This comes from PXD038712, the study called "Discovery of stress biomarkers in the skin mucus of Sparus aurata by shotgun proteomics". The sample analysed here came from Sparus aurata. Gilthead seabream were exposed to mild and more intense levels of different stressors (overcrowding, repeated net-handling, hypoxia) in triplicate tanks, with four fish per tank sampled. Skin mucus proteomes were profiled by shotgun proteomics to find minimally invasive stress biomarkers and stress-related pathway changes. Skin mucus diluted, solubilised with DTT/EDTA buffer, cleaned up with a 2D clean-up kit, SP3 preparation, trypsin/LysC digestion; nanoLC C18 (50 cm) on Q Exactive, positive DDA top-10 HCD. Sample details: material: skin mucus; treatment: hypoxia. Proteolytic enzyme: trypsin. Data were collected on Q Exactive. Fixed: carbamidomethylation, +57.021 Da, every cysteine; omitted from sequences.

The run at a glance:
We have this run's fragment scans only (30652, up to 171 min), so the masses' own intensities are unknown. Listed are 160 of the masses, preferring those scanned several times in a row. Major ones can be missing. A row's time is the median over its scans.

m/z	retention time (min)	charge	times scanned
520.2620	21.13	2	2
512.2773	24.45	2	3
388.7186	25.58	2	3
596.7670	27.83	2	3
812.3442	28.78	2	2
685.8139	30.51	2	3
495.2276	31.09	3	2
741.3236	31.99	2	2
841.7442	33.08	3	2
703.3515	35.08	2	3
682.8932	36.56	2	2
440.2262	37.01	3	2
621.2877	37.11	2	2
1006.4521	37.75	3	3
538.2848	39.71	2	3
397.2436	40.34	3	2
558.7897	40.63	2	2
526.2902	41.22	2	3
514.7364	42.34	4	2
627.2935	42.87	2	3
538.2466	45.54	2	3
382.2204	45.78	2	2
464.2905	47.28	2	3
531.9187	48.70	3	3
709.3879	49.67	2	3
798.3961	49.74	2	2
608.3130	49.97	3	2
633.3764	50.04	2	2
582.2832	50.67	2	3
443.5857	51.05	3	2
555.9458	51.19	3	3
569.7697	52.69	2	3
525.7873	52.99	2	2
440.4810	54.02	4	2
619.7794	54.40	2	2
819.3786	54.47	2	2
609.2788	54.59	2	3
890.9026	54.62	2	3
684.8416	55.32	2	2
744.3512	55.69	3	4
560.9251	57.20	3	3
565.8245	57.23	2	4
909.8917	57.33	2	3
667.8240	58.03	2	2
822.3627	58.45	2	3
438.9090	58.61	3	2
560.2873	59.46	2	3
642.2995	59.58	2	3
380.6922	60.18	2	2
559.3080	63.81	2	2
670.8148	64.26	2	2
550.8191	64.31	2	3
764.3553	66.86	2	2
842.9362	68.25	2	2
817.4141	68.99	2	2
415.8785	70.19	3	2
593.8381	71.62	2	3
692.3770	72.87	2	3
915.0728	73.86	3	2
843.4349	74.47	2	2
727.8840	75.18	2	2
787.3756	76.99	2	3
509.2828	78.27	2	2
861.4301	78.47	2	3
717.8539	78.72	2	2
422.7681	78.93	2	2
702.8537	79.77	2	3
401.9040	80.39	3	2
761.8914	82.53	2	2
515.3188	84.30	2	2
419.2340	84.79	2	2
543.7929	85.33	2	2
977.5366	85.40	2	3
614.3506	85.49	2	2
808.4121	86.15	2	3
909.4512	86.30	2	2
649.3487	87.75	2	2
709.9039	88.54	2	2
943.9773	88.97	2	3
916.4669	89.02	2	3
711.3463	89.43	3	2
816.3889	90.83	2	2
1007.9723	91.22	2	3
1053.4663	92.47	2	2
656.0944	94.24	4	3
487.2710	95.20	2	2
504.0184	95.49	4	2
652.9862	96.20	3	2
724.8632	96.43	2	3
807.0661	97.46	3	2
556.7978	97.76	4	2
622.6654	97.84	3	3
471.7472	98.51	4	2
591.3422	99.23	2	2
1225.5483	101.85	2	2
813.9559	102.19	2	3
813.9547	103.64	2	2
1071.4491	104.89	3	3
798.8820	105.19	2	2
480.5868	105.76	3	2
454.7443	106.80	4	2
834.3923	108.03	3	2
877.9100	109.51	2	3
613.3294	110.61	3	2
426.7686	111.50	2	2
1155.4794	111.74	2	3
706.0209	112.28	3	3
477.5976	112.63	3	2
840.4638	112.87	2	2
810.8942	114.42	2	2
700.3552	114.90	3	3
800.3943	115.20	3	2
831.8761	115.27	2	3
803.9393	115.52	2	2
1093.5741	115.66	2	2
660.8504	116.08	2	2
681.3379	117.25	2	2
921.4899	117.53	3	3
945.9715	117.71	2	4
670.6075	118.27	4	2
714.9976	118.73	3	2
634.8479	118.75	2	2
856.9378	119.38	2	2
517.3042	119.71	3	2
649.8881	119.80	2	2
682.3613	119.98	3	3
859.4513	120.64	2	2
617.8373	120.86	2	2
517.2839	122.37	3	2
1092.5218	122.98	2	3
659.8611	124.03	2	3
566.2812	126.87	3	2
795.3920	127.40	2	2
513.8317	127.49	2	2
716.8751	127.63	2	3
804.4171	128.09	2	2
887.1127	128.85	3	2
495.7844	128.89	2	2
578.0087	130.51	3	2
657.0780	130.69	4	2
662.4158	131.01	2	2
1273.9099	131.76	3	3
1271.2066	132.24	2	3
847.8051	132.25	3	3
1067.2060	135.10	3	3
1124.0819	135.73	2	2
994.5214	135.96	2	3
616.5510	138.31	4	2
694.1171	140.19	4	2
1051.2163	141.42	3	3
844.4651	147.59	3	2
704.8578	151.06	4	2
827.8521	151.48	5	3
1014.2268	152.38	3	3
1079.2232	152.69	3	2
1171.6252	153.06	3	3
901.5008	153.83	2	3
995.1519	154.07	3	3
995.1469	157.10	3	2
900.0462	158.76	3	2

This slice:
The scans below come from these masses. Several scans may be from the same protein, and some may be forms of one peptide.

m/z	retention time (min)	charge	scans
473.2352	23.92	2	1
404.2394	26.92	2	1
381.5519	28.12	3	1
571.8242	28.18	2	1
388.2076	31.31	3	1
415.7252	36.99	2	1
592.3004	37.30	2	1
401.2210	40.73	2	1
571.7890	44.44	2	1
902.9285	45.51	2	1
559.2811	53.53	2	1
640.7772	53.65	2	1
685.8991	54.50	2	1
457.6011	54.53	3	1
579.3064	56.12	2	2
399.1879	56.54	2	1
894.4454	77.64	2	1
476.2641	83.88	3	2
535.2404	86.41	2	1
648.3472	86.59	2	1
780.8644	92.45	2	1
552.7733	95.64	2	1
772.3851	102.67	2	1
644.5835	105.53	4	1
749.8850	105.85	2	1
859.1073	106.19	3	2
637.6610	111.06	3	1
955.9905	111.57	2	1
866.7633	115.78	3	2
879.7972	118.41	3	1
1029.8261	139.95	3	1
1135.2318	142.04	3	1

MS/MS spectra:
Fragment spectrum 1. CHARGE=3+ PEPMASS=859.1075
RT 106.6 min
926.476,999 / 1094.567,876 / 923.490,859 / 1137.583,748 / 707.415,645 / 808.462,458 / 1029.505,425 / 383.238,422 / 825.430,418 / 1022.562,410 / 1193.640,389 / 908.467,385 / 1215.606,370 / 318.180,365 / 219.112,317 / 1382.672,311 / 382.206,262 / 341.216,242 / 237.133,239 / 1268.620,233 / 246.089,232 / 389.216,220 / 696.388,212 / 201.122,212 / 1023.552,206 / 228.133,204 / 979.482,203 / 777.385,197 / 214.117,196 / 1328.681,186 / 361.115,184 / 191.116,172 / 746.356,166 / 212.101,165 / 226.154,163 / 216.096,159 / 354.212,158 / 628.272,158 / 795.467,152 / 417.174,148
Sequence: KPEIDIETPAVNMDVDTPNIHVK
Match probability: 99%
Annotation:
int. PN 212.10
int. VN 214.12
b2 226.15
int. NI 228.13
int. HV 237.13
int. NM 246.09
y6++ 354.21
int. NMD 361.12
int. PAVN 382.21
y3 383.24
int. PAVNMD 628.27
b6 696.39
y6 707.42
y7 808.46
b7 825.43
b8-H2O 908.47
y8 923.49
b8 926.48
y9 1022.56
b10 1094.57
y10 1137.58
b11 1193.64
y11 1268.62
y12 1382.67

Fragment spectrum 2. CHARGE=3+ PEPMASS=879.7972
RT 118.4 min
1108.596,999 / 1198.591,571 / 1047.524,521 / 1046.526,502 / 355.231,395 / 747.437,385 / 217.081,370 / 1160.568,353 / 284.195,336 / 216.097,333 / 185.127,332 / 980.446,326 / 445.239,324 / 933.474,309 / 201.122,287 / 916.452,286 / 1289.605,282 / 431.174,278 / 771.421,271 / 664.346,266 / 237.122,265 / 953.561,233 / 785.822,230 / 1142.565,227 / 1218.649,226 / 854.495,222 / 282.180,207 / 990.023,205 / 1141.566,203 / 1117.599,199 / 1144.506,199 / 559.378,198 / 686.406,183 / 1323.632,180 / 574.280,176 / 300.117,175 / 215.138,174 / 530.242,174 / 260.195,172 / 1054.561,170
Sequence: TDVDVKLPDVDIKGPEIDIEGPSGK picked at isotope +1
Match probability: 90%
Annotation:
b2 217.08
b4 431.17
y5 445.24
b5 530.24
y6 574.28
b7 771.42
y18++ 933.47
y19++ 990.02
y11 1141.57
y11 M+1 1142.57
y12 1198.59

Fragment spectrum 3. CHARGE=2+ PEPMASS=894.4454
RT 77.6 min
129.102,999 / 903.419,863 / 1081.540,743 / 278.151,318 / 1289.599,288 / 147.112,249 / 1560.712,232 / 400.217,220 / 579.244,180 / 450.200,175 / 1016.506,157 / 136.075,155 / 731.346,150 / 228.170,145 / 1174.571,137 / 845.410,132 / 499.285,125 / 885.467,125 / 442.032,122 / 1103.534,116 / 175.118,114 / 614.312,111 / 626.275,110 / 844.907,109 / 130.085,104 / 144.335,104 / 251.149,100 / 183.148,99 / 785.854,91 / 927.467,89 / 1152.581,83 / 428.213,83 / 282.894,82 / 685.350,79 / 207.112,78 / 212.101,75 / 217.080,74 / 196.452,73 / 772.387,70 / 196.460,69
Sequence: VKGDVDASLPNIEGDMK
Match probability: 99%
Annotation:
y1-H2O 129.10
y1-NH3 130.09
y1 147.11
int. PN 212.10
b2 228.17
y2 278.15
b4 400.22
y4 450.20
b5 499.29
y5 579.24
b6 614.31
int. PNIEGD 626.28
b7 685.35
b8 772.39
y16++ 844.91
y16++ M+1 845.41
b9 885.47
y8 903.42
y9 1016.51
y10 1103.53
y11 1174.57
y12 1289.60
y15 1560.71

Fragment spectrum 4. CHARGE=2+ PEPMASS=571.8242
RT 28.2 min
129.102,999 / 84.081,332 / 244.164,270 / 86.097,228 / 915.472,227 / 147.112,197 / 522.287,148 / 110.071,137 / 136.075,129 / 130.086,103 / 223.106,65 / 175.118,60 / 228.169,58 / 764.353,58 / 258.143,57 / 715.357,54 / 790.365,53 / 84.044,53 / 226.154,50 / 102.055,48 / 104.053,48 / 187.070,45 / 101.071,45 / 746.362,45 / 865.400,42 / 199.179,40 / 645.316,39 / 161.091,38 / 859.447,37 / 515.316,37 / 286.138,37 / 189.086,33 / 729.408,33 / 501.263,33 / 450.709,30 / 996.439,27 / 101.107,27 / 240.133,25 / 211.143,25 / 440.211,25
Sequence: VKGEVDASLPK
Match probability: 99%
Annotation:
E-H2O immonium 84.04
K-NH3 immonium 84.08
L/I immonium 86.10
K immonium 101.11
E immonium 102.06
y1-H2O 129.10
y1-NH3 130.09
y1 147.11
b2-NH3 211.14
y2-H2O 226.15
b2 228.17
y2 244.16
int. GEV 286.14
y5 515.32
y10++ 522.29
y7 729.41
y9 915.47

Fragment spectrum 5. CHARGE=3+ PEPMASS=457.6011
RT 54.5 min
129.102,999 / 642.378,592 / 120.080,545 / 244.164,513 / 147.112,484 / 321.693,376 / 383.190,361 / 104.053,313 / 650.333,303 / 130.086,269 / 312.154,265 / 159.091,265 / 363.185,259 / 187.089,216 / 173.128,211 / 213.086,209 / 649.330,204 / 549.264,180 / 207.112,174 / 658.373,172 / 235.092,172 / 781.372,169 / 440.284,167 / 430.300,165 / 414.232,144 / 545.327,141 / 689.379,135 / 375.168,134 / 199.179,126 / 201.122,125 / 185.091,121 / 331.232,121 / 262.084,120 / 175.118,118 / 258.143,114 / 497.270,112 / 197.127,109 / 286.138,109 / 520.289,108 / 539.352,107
Sequence: IKGDITTPDVAIK
Match probability: 98%
Annotation:
y1-H2O 129.10
y1-NH3 130.09
y1 147.11
int. GDI 286.14
int. PDV 312.15
y6++ 321.69
y3 331.23
int. PDVA 383.19
b4 414.23
y4 430.30
y5 545.33
y6 642.38

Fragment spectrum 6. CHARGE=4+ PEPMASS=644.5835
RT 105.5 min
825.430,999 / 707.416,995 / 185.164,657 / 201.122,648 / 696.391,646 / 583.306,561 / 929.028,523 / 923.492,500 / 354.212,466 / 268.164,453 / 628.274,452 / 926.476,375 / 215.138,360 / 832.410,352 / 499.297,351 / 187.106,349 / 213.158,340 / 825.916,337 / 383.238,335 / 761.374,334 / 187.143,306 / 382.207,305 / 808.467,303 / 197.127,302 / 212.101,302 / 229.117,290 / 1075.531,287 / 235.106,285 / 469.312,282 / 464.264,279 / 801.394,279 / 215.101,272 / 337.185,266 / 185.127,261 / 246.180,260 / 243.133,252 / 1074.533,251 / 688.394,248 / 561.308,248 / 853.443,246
The same neutral mass as scan 1, in a different charge state. Shared peaks include scan 1's b6, b7, b8, y3, y6, y6++, y7 and y8.
Sequence: KPEIDIETPAVNMDVDTPNIHVK
Match probability: 90%
Annotation:
y2 246.18
int. PAV 268.16
b3-H2O 337.19
y6++ 354.21
int. PAVN 382.21
y3 383.24
int. PNIHV 561.31
b5 583.31
int. PAVNMD 628.27
b6 696.39
y6 707.42
y7 808.47
b7 825.43
y8 923.49
b8 926.48

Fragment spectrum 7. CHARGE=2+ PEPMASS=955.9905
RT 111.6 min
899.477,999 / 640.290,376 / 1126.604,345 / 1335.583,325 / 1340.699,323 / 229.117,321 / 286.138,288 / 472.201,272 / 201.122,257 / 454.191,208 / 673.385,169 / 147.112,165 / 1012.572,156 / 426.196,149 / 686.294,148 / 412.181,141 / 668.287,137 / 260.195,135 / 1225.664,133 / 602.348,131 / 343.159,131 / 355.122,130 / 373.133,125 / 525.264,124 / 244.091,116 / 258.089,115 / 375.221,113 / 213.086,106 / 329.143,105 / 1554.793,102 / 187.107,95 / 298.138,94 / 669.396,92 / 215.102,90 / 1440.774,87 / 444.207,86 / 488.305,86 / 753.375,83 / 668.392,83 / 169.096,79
Sequence: VEGADVDVNLPEANIDIK
Match probability: 99%
Annotation:
y1 147.11
int. DV-CO 187.11
a2 201.12
int. DV 215.10
b2 229.12
int. GAD 244.09
y2 260.20
b3 286.14
int. PEA 298.14
int. DVN 329.14
int. NID 343.16
int. EGAD 373.13
y3 375.22
int. PEAN 412.18
a5 444.21
b5-H2O 454.19
b5 472.20
y4 488.31
int. PEANI 525.26
y5 602.35
int. PEANID 640.29
b7-H2O 668.29
y6 673.39
b7 686.29
y8 899.48
y10 1126.60
y11 1225.66
y12 1340.70
y14 1554.79

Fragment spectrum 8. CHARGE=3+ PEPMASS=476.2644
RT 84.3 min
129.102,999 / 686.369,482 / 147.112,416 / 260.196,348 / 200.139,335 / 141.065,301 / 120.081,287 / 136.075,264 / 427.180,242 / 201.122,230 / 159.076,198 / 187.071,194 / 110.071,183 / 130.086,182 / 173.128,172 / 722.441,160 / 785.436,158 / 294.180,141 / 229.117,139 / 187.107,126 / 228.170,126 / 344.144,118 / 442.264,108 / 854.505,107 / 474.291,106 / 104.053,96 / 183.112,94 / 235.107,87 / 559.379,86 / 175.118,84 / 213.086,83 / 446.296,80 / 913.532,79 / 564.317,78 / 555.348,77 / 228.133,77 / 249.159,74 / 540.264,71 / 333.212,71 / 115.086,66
Sequence: ADIDVKVPDVDIK
Match probability: 99%
Annotation:
y1-H2O 129.10
y1-NH3 130.09
y1 147.11
a2 159.08
b2 187.07
y2 260.20
int. DID 344.14
int. PDVD 427.18
int. DVKV 442.26
y4 474.29
int. PDVDI 540.26
y10++ 564.32
y6 686.37
y7 785.44
y8 913.53

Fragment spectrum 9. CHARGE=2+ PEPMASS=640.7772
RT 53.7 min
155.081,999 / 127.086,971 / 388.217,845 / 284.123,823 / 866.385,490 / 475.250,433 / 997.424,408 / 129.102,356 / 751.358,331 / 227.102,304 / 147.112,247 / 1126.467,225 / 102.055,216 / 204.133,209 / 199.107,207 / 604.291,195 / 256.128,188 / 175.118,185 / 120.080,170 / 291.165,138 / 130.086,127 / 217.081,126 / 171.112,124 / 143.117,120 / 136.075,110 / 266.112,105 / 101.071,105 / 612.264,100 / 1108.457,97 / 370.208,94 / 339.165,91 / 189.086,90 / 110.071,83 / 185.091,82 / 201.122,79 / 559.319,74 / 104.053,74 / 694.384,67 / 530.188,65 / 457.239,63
Sequence: GPEMDFESPSGK
Match probability: 99%
Annotation:
E immonium 102.06
M immonium 104.05
F immonium 120.08
a2 127.09
y1-H2O 129.10
y1-NH3 130.09
y1 147.11
b2 155.08
int. SP 185.09
int. ES-CO 189.09
int. PE-CO 199.11
y2 204.13
int. ES 217.08
int. PE 227.10
a3 256.13
b3-H2O 266.11
b3 284.12
y3 291.17
y4-H2O 370.21
y4 388.22
y5-H2O 457.24
y5 475.25
b5 530.19
y6 604.29
y11++ 612.26
y7 751.36
y8 866.39
y9 997.42
y10-H2O 1108.46
y10 1126.47

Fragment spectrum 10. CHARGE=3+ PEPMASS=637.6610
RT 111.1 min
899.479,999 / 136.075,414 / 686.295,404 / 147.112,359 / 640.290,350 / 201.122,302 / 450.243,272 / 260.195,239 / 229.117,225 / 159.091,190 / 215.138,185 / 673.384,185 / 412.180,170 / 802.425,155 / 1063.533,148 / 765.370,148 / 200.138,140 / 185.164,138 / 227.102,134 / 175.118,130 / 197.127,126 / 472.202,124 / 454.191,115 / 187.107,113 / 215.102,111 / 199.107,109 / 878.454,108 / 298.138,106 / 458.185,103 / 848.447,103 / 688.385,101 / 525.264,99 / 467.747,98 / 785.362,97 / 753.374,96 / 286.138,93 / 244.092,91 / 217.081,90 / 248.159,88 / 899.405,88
The same neutral mass as scan 7, at another charge. Shared peaks include that scan's b2, b3, b5, b7, y1, y2, y6 and y8.
Sequence: VEGADVDVNLPEANIDIK
Match probability: 99%
Annotation:
y1 147.11
int. DV-CO 187.11
int. PE-CO 199.11
a2 201.12
int. DV 215.10
int. PE 227.10
b2 229.12
int. GAD 244.09
y2 260.20
b3 286.14
int. PEA 298.14
int. PEAN 412.18
y8++ 450.24
b5-H2O 454.19
b5 472.20
int. PEANI 525.26
int. PEANID 640.29
y6 673.38
b7 686.30
b8 785.36
y7 802.43
b9 899.41
y8 899.48

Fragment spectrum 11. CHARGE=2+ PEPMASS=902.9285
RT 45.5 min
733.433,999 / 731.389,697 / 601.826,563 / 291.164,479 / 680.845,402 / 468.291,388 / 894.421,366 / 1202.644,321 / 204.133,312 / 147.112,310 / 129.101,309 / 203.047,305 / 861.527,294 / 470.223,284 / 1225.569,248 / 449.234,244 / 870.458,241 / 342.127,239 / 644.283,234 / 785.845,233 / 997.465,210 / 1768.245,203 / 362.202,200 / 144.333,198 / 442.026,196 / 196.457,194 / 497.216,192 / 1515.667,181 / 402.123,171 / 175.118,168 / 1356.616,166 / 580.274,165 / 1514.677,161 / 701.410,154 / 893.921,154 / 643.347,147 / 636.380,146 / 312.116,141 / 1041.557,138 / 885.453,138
Sequence: GGSAGDLRGPEVEMSASGK
Match probability: 90%
Annotation:
y1-H2O 129.10
y1 147.11
y2 204.13
y3 291.16
y4 362.20
y5 449.23
y6 580.27
y13++ 680.85
p-H2O++ 893.92
b11 997.47
b13 1225.57
b14 1356.62
b16 1514.68

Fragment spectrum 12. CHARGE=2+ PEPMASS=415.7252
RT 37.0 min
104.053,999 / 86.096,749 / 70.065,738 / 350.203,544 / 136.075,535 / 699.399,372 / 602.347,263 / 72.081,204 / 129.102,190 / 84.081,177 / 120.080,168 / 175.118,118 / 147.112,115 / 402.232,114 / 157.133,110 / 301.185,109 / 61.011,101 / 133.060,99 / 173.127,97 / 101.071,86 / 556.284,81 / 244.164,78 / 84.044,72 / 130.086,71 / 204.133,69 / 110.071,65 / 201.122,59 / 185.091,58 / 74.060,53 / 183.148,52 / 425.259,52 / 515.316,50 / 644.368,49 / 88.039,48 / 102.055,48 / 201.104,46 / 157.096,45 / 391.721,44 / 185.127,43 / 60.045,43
Sequence: MPSITGPK
Match probability: 99%
Annotation:
S immonium 60.05
P immonium 70.07
T immonium 74.06
K-NH3 immonium 84.08
L/I immonium 86.10
M immonium 104.05
y1-H2O 129.10
y1-NH3 130.09
y1 147.11
int. PS-CO 157.10
int. SI-CO 173.13
int. PS 185.09
a2 201.10
int. SI 201.12
y2 244.16
y3 301.19
y7++ 350.20
y4 402.23
y5 515.32
y6 602.35
y7 699.40

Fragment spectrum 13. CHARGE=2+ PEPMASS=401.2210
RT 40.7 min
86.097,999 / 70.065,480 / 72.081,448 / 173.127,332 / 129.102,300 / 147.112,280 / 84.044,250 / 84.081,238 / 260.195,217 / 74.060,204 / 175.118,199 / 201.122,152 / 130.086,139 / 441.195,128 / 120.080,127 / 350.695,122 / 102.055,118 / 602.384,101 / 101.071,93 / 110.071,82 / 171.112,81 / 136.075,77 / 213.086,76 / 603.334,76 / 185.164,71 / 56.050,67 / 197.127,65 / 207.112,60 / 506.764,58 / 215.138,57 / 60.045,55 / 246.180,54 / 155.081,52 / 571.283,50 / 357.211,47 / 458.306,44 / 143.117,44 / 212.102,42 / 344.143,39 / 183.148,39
Sequence: TPDIDIK
Match probability: 50%
Alternatives: TPDLDIK (prob. 50%)
These differ only by I and L, which have the same mass.
Annotation (top candidate):
P immonium 70.07
a1 74.06
K-NH3 immonium 84.08
L/I immonium 86.10
y1-H2O 129.10
y1-NH3 130.09
y1 147.11
a2 171.11
int. PD 213.09
y2 260.20
int. DID 344.14
y6++ 350.70
y3-H2O 357.21
int. PDID 441.20
y5 603.33

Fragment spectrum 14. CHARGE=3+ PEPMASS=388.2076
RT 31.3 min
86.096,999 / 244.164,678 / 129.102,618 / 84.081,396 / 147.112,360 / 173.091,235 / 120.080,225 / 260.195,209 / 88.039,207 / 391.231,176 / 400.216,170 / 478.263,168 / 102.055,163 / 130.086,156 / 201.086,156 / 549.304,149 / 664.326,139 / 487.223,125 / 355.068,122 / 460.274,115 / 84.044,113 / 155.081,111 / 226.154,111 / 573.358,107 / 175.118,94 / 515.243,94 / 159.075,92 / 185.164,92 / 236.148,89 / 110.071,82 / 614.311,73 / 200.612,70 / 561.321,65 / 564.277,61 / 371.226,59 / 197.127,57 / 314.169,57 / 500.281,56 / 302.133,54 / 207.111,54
Sequence: VKGDVDASFPK
Match probability: 99%
Annotation:
K-NH3 immonium 84.08
D immonium 88.04
F immonium 120.08
y1-H2O 129.10
y1-NH3 130.09
y1 147.11
b4++ 200.61
y2-H2O 226.15
y2 244.16
y3 391.23
b4 400.22
y4 478.26
y5 549.30
b6 614.31
y6 664.33

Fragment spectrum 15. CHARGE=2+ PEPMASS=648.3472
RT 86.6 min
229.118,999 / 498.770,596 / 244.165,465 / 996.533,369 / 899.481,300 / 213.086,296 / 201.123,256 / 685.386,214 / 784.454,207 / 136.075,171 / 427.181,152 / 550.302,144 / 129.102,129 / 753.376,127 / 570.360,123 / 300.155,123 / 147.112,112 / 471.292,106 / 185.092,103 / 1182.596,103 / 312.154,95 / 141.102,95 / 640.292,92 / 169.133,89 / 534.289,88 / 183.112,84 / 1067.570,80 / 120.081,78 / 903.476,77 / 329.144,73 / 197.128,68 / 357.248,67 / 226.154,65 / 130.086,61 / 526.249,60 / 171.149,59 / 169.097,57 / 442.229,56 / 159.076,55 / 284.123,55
Sequence: IDAPDVDVNLPK
Match probability: 99%
Annotation:
y1-H2O 129.10
y1-NH3 130.09
int. AP-CO 141.10
y1 147.11
int. AP 169.10
int. PD-CO 185.09
a2 201.12
int. PD 213.09
y2-H2O 226.15
b2 229.12
y2 244.17
int. DAP 284.12
b3 300.16
int. PDV 312.15
int. DVN 329.14
y3 357.25
int. PDVD 427.18
int. DVNL 442.23
y4 471.29
y9++ 498.77
int. PDVDV 526.25
y10++ 534.29
y5 570.36
int. PDVDVN 640.29
y6 685.39
y7 784.45
y8 899.48
y9 996.53
y10 1067.57
y11 1182.60

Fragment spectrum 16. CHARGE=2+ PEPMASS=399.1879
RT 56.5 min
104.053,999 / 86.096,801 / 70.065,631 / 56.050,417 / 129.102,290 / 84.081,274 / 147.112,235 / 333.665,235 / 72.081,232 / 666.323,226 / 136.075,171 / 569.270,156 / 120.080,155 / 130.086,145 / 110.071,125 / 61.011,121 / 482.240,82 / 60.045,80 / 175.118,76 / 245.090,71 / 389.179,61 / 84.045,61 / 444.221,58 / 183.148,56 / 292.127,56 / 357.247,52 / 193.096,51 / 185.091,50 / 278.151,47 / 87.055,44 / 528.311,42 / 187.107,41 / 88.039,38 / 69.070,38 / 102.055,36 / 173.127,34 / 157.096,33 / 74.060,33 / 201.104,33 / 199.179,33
Sequence: MPSFGMK
Match probability: 99%
Annotation:
S immonium 60.05
P immonium 70.07
K-NH3 immonium 84.08
M immonium 104.05
F immonium 120.08
y1-H2O 129.10
y1-NH3 130.09
y1 147.11
int. PS-CO 157.10
int. PS 185.09
a2 201.10
y2 278.15
int. SFG 292.13
y6++ 333.67
int. PSFG 389.18
y4 482.24
y5 569.27
y6 666.32

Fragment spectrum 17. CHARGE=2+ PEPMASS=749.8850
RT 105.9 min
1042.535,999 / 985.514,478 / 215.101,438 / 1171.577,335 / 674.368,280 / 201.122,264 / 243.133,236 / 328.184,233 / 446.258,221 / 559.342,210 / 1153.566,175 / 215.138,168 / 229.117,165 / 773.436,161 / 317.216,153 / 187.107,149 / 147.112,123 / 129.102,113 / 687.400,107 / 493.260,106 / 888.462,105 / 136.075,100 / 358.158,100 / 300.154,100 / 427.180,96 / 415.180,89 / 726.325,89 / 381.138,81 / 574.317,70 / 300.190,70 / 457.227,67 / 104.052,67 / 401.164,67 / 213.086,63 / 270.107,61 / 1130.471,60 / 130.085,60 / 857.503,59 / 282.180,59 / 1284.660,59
Sequence: VDIEGPDVDIEGLK
Match probability: 99%
Annotation:
y1-H2O 129.10
y1-NH3 130.09
y1 147.11
a2 187.11
int. DI-CO 201.12
int. PD 213.09
b2 215.10
int. IE-CO 215.14
int. DI 229.12
int. IE 243.13
int. GPD 270.11
int. IEG 300.15
a3 300.19
y3 317.22
b3 328.18
int. DIE 358.16
int. DIEG 415.18
int. PDVD 427.18
y4 446.26
b4 457.23
y9++ 493.26
y5 559.34
y6 674.37
b7 726.33
y7 773.44
y8 888.46
y9 985.51
y10 1042.54
y11-H2O 1153.57
y11 1171.58
y12 1284.66

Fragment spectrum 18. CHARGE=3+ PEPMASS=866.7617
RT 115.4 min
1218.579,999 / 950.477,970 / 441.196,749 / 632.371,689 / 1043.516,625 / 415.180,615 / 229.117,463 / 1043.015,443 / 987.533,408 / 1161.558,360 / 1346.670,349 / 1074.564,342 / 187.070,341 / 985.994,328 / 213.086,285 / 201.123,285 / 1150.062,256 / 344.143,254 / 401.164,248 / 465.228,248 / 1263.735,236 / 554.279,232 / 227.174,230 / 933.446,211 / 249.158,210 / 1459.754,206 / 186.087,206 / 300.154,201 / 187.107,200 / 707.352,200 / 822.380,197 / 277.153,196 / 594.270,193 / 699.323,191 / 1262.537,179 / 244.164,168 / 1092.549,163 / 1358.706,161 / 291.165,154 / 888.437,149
Sequence: ADIDVNAPDLDIKGPEIDIESSSGK
Match probability: 99%
Annotation:
int. NA 186.09
b2 187.07
y2-NH3 187.11
int. DI-CO 201.12
int. PD 213.09
int. DI 229.12
y3 291.17
b3 300.15
int. DID 344.14
b4 415.18
int. PDLD 441.20
y5 465.23
int. PDLDI 554.28
y6 594.27
b7 699.32
y7 707.35
y8 822.38
y18++ 950.48
y19++ 985.99
y20++ 1043.02
y20++ M+1 1043.52
y21++ 1092.55
y22++ 1150.06
y11 1161.56
y12 1218.58
y13 1346.67
y14 1459.75

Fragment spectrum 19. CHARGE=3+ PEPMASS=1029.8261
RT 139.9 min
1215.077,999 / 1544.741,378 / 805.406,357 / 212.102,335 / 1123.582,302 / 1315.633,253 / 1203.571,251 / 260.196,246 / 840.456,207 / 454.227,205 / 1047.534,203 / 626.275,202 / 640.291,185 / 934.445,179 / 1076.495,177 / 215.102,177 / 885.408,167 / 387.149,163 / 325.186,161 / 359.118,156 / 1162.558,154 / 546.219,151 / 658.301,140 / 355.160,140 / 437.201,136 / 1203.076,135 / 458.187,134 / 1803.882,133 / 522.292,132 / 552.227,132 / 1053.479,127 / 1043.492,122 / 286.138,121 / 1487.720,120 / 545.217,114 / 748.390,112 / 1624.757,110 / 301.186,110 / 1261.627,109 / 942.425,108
Sequence: GDVDASLPNIEGDMKGPEVDIEGPEFDIK picked at isotope +1
Match probability: 85%
Annotation:
int. PN 212.10
int. DV 215.10
y2 260.20
int. VDA 286.14
int. LPN 325.19
b4 387.15
int. PNIE 454.23
b5 458.19
y4 522.29
b6 545.22
b6 M+1 546.22
int. PNIEGD 626.28
b7-H2O 640.29
b7 658.30
y6 748.39
y7 805.41
y8 934.45
y9 1047.53
y10 1162.56
y22++ 1215.08
y11 1261.63
y13 1487.72
y14 1544.74
y16 1803.88

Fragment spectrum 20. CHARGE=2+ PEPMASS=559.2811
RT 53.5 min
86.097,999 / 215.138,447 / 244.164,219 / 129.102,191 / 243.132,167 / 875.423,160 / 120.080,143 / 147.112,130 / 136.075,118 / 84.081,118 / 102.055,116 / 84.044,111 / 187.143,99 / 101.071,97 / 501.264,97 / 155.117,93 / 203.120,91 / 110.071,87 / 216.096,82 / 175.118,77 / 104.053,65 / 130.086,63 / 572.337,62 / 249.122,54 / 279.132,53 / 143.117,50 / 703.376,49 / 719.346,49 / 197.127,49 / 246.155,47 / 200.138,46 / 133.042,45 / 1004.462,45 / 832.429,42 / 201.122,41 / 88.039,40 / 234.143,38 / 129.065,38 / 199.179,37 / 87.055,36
Sequence: LEGDMGASLPK
Match probability: 99%
Annotation:
E-H2O immonium 84.04
K-NH3 immonium 84.08
L/I immonium 86.10
D immonium 88.04
int. GA-CO 101.07
E immonium 102.06
M immonium 104.05
int. GA 129.07
y1-H2O 129.10
y1-NH3 130.09
y1 147.11
int. SL 201.12
a2 215.14
int. GAS 216.10
b2 243.13
y2 244.16
y6 572.34
y7 703.38
y9 875.42
y10 1004.46

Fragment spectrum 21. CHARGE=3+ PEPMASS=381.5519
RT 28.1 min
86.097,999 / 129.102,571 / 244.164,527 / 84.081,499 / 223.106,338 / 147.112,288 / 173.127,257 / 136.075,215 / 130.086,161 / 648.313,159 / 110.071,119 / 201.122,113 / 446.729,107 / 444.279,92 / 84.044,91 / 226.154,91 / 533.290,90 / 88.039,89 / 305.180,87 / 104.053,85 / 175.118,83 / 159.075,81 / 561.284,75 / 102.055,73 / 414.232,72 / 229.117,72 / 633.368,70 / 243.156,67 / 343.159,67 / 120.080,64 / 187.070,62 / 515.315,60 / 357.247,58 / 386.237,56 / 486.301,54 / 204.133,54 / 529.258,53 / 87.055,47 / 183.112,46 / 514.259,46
Sequence: LKGDVDASLPK
Match probability: 50%
Alternatives: VKGEVDASLPK (prob. 40%)
The evidence is split between these peptides.
Annotation (top candidate):
K-NH3 immonium 84.08
L/I immonium 86.10
D immonium 88.04
y1-H2O 129.10
y1-NH3 130.09
y1 147.11
y2-H2O 226.15
y2 244.16
y3 357.25
a4 386.24
b4 414.23
y4 444.28
y5 515.32

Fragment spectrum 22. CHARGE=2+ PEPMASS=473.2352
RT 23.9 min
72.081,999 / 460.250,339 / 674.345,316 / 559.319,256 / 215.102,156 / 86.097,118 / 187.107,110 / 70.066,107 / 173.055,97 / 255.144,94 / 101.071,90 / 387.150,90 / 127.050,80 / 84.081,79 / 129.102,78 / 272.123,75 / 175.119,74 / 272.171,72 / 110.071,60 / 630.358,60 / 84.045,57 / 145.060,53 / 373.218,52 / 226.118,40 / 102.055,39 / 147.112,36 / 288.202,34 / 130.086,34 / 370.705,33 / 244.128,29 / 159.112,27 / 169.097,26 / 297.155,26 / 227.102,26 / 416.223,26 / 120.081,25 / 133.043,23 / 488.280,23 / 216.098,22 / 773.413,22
Sequence: GDVDVSTPR
Match probability: 99%
Annotation:
P immonium 70.07
V immonium 72.08
a2 145.06
int. VS-CO 159.11
int. VS-H2O 169.10
b2 173.06
y1 175.12
int. VS 187.11
int. DV 215.10
a3 244.13
y2-NH3 255.14
b3 272.12
y2 272.17
y3 373.22
b4 387.15
y4 460.25
y5 559.32
y6 674.35
y7 773.41

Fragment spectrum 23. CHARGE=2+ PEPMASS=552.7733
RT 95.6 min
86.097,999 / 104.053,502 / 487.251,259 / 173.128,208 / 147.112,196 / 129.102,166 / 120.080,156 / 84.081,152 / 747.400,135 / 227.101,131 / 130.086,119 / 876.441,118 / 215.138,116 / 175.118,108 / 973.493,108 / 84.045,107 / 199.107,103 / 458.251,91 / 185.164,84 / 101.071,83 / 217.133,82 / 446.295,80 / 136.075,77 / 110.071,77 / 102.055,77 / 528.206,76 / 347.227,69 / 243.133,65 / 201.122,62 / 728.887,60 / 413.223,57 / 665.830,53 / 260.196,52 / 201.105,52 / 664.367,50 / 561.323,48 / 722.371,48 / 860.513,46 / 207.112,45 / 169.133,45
Sequence: MPEWDVSLK
Match probability: 99%
Annotation:
E-H2O immonium 84.05
K-NH3 immonium 84.08
L/I immonium 86.10
E immonium 102.06
M immonium 104.05
y1-H2O 129.10
y1-NH3 130.09
y1 147.11
int. SL-CO 173.13
int. PE-CO 199.11
a2 201.11
int. SL 201.12
y4-NH3++ 215.14
int. PE 227.10
y2 260.20
y3 347.23
y4 446.30
y8++ 487.25
int. PEWD 528.21
y5 561.32
y6 747.40
y7 876.44
y8 973.49

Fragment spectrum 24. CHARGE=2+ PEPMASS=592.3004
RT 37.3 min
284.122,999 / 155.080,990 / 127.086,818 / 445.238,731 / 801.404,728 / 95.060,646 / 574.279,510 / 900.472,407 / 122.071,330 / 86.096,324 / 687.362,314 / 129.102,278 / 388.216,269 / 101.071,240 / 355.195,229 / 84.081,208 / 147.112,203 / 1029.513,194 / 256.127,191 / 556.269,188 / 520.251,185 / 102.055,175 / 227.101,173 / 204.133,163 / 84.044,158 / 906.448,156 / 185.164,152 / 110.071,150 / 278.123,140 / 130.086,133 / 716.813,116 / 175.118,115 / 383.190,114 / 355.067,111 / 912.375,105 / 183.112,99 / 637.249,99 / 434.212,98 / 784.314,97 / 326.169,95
Sequence: GPEVNIEGPSGK
Match probability: 99%
Annotation:
E-H2O immonium 84.04
K-NH3 immonium 84.08
L/I immonium 86.10
E immonium 102.06
a2 127.09
y1-H2O 129.10
y1-NH3 130.09
y1 147.11
b2 155.08
y2 204.13
int. PE 227.10
a3 256.13
b3 284.12
int. PEV 326.17
a4 355.20
b4 383.19
y4 388.22
y5 445.24
y6-H2O 556.27
y6 574.28
y7 687.36
y8 801.40
y9 900.47
y10 1029.51

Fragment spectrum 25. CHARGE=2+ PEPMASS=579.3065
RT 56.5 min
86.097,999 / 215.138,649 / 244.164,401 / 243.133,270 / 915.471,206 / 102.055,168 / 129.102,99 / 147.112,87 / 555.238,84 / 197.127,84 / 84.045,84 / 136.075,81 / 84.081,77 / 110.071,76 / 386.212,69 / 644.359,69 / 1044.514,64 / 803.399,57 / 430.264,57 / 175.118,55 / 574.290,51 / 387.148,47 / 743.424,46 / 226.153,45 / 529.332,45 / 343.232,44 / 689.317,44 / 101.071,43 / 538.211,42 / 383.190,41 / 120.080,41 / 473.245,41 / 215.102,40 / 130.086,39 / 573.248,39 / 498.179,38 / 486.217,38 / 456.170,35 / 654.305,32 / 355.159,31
Sequence: LEGDVDVSVPK
Match probability: 99%
Annotation:
E-H2O immonium 84.05
K-NH3 immonium 84.08
L/I immonium 86.10
E immonium 102.06
y1-H2O 129.10
y1-NH3 130.09
y1 147.11
int. VP 197.13
int. DV 215.10
a2 215.14
y2-H2O 226.15
b2 243.13
y2 244.16
y3 343.23
int. GDVD 387.15
y4 430.26
y5 529.33
y6 644.36
y7 743.42
y9 915.47
y10 1044.51

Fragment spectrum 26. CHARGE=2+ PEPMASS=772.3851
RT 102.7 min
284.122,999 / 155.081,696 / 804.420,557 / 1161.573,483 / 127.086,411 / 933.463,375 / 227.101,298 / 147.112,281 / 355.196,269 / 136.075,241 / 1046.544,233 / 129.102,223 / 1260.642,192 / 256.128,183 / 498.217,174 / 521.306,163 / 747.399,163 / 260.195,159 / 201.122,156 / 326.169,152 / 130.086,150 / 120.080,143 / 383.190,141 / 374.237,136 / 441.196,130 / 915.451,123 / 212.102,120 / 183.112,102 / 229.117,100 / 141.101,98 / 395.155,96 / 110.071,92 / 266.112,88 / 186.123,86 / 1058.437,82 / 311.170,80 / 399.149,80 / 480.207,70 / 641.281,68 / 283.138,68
Sequence: GPEVDIEGPEFNIK
Match probability: 99%
Annotation:
F immonium 120.08
a2 127.09
y1-H2O 129.10
y1-NH3 130.09
y1 147.11
b2 155.08
int. EV-CO 201.12
int. PE 227.10
int. EV 229.12
a3 256.13
y2 260.20
b3-H2O 266.11
b3 284.12
int. PEV 326.17
a4 355.20
y3 374.24
b4 383.19
int. PEVD 441.20
b5-H2O 480.21
b5 498.22
y4 521.31
y6 747.40
y7 804.42
y8-H2O 915.45
y8 933.46
y9 1046.54
y10 1161.57
y11 1260.64

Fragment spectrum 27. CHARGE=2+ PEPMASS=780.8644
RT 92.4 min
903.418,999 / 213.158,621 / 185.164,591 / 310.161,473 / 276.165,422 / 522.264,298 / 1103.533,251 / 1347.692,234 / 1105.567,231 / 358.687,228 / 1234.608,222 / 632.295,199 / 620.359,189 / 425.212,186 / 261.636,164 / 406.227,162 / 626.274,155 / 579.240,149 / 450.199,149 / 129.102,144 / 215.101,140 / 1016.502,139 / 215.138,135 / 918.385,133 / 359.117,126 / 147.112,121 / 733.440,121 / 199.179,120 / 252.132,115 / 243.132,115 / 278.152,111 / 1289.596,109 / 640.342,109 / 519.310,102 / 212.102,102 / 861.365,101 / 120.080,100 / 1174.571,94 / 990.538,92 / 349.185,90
Against scan 3, the neutral mass is about 227.16 Da lighter. The peaks in common include that scan's y2, y4, y5, y8, y9, y10, y11 and y12.
Sequence: GDVDASLPNIEGDMK
Match probability: 99%
Annotation:
y1-H2O 129.10
y1 147.11
y2 278.15
y4 450.20
y5 579.24
int. PNIEGD 626.27
y8 903.42
y9 1016.50
y10 1103.53
y11 1174.57
y12 1289.60
Likely also present: APAGGAPPPPPPGPPPPPMDLGGSSGGGDSGPDTR, charge 4, m/z 779.37; its peaks: y2 276.17, b6 425.21, b7 522.26, y6 632.30, y9 861.37, y10 918.39

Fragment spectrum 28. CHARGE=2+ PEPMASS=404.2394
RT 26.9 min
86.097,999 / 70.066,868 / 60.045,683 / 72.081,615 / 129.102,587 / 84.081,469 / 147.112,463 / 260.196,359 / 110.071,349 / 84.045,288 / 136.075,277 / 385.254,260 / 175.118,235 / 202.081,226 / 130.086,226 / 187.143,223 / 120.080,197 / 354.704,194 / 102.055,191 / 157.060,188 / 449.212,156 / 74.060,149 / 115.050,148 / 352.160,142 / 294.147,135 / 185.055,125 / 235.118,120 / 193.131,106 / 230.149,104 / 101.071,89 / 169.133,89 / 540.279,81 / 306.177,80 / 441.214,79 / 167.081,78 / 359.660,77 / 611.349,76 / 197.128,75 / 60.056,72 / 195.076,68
Sequence: VPHVDIK
Match probability: 98%
Annotation:
P immonium 70.07
V immonium 72.08
K-NH3 immonium 84.08
L/I immonium 86.10
H immonium 110.07
y1-H2O 129.10
y1-NH3 130.09
y1 147.11
a2 169.13
b2 197.13
int. PH 235.12
y2 260.20
y5++ 306.18
int. HVD 352.16
y6++ 354.70
int. PHVD 449.21
y5 611.35

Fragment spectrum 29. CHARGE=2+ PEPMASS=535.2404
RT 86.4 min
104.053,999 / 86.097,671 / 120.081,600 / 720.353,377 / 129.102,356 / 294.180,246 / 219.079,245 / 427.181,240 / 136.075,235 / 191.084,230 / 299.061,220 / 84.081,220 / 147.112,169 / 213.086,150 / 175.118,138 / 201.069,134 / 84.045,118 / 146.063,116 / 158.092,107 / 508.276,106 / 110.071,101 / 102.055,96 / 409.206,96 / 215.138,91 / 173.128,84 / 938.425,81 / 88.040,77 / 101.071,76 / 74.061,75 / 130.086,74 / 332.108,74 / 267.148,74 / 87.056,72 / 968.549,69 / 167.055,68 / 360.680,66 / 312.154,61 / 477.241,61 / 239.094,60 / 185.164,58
Sequence: MSMPDVDFK
Match probability: 99%
Annotation:
K-NH3 immonium 84.08
D immonium 88.04
M immonium 104.05
F immonium 120.08
y1-H2O 129.10
y1-NH3 130.09
y1 147.11
a2 191.08
b2-H2O 201.07
int. PD 213.09
b2 219.08
y2 294.18
y5++ 312.15
b3-H2O 332.11
y6++ 360.68
y3 409.21
int. PDVD 427.18
y4 508.28
y6 720.35
y8 938.43

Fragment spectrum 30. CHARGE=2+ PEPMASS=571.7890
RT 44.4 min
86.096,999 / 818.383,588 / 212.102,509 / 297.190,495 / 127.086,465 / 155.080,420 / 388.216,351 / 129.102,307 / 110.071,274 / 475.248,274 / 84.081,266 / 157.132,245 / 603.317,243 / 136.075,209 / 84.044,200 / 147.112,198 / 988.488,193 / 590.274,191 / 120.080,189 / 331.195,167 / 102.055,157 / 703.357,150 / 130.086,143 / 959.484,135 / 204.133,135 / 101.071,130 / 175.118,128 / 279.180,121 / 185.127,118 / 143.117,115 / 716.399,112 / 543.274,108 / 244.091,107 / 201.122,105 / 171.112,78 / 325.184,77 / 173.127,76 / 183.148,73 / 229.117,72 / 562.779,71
Sequence: GPGIDIDSPSGK
Match probability: 99%
Annotation:
K-NH3 immonium 84.08
L/I immonium 86.10
a2 127.09
y1-H2O 129.10
y1-NH3 130.09
int. GI-CO 143.12
y1 147.11
b2 155.08
int. GI 171.11
int. ID-CO 201.12
y2 204.13
b3 212.10
int. ID 229.12
a4 297.19
b4 325.18
y4 388.22
y5 475.25
y11++ 543.27
p-H2O++ 562.78
y6 590.27
y7 703.36
y8 818.38
y10 988.49

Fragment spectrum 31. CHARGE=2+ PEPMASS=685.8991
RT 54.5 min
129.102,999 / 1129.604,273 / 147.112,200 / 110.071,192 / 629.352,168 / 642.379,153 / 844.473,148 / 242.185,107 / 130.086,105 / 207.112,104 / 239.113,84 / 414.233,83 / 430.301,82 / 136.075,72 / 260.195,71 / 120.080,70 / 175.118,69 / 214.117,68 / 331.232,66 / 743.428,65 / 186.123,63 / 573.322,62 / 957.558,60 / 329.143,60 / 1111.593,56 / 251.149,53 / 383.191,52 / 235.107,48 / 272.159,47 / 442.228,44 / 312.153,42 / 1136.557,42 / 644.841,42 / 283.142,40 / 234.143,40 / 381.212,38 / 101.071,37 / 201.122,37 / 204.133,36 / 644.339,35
Same neutral mass as scan 5, in a different charge state and at about the same time. The peaks in common include scan 5's b4, y1, y3, y4 and y6.
Sequence: IKGDITTPDVAIK
Match probability: 99%
Annotation:
y1-H2O 129.10
y1-NH3 130.09
y1 147.11
b2 242.19
y2 260.20
int. PDV 312.15
y3 331.23
int. PDVA 383.19
b4 414.23
y4 430.30
y12++ 629.35
y6 642.38
y7 743.43
y8 844.47
y9 957.56
b11 1111.59
y11 1129.60

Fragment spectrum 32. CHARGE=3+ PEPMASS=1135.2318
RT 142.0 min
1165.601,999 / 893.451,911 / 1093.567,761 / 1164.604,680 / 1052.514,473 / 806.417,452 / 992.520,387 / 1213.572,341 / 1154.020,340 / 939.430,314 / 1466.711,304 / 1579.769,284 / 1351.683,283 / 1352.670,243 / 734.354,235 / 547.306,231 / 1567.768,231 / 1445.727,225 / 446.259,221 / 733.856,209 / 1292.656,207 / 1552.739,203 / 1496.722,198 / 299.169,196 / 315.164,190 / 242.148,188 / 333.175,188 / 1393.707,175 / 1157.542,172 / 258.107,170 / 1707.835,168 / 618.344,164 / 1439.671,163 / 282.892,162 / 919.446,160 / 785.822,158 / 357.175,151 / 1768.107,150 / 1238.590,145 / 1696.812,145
Sequence: VMSLADNHALLWDLQESSTQATVSSTATLEGK
Match probability: 99%
Annotation:
int. LQ 242.15
int. QE 258.11
y3-H2O 315.16
y3 333.18
int. DLQ 357.18
y4 446.26
y5 547.31
y6 618.34
b13++ 733.86
b13++ M+1 734.35
y8 806.42
y9 893.45
b9 939.43
y10 992.52
b10 1052.51
y11 1093.57
y12 1164.60
b11 1165.60
y13 1292.66
b12 1351.68
y14 1393.71
b13 1466.71
y16 1567.77
b14 1579.77
y17 1696.81
b15 1707.84

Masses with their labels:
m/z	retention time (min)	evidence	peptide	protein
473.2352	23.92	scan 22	GDVDVSTPR	AHNAK
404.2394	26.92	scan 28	VPHVDIK	AHNAK
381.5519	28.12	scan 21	LKGDVDASLPK (only a guess)	-
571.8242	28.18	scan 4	VKGEVDASLPK	AHNAK
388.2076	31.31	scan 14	VKGDVDASFPK	AHNAK
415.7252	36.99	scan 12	MPSITGPK	AHNAK
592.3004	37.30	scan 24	GPEVNIEGPSGK	AHNAK
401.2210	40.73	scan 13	TPDIDIK (I or L uncertain)	AHNAK
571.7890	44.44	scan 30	GPGIDIDSPSGK	AHNAK
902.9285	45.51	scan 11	GGSAGDLRGPEVEMSASGK	AHNAK
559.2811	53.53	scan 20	LEGDMGASLPK	AHNAK
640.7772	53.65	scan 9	GPEMDFESPSGK	AHNAK
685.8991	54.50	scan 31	IKGDITTPDVAIK	AHNAK
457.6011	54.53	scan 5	IKGDITTPDVAIK	AHNAK
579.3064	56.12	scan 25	LEGDVDVSVPK	AHNAK
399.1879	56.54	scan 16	MPSFGMK	AHNAK
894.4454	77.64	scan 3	VKGDVDASLPNIEGDMK	AHNAK
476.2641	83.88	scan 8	ADIDVKVPDVDIK	AHNAK
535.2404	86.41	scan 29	MSMPDVDFK	AHNAK
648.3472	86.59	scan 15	IDAPDVDVNLPK	AHNAK
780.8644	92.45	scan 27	GDVDASLPNIEGDMK	AHNAK
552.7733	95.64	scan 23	MPEWDVSLK	AHNAK
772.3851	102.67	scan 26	GPEVDIEGPEFNIK	AHNAK
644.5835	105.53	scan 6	KPEIDIETPAVNMDVDTPNIHVK	AHNAK
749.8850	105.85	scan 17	VDIEGPDVDIEGLK	AHNAK
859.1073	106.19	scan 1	KPEIDIETPAVNMDVDTPNIHVK	AHNAK
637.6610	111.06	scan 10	VEGADVDVNLPEANIDIK	AHNAK
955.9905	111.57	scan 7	VEGADVDVNLPEANIDIK	AHNAK
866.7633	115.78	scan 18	ADIDVNAPDLDIKGPEIDIESSSGK	AHNAK
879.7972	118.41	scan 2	TDVDVKLPDVDIKGPEIDIEGPSGK picked at isotope +1	AHNAK
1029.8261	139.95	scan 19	GDVDASLPNIEGDMKGPEVDIEGPEFDIK picked at isotope +1	-
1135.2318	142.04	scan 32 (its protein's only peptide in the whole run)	VMSLADNHALLWDLQESSTQATVSSTATLEGK	EIPR1 (rests on one peptide)

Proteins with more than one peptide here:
- Scans 1, 2, 3, 4, 5, 6, 7, 8, 9, 10, 11, 12, 13, 14, 15, 16, 17, 18, 20, 22, 23, 24, 25, 26, 27, 28, 29, 30 and 31: 26 peptides of AHNAK nucleoprotein (AHNAK, A0A671VWS5). These scans cover residues 1545-1556, 1639-1656, 1943-1953, 2127-2151, 2484-2496, 2538-2548, 2754-2761, 3013-3019, 3478-3496, 3645-3655, 3662-3675, 4015-4026, 4056-4072, 4121-4145, 4651-4661, 5061-5072, 5113-5121, 5147-5160, 5248-5256, 5346-5354, 5401-5407, 6013-6025, 6185-6207 and 6410-6428 of its 6582 residues.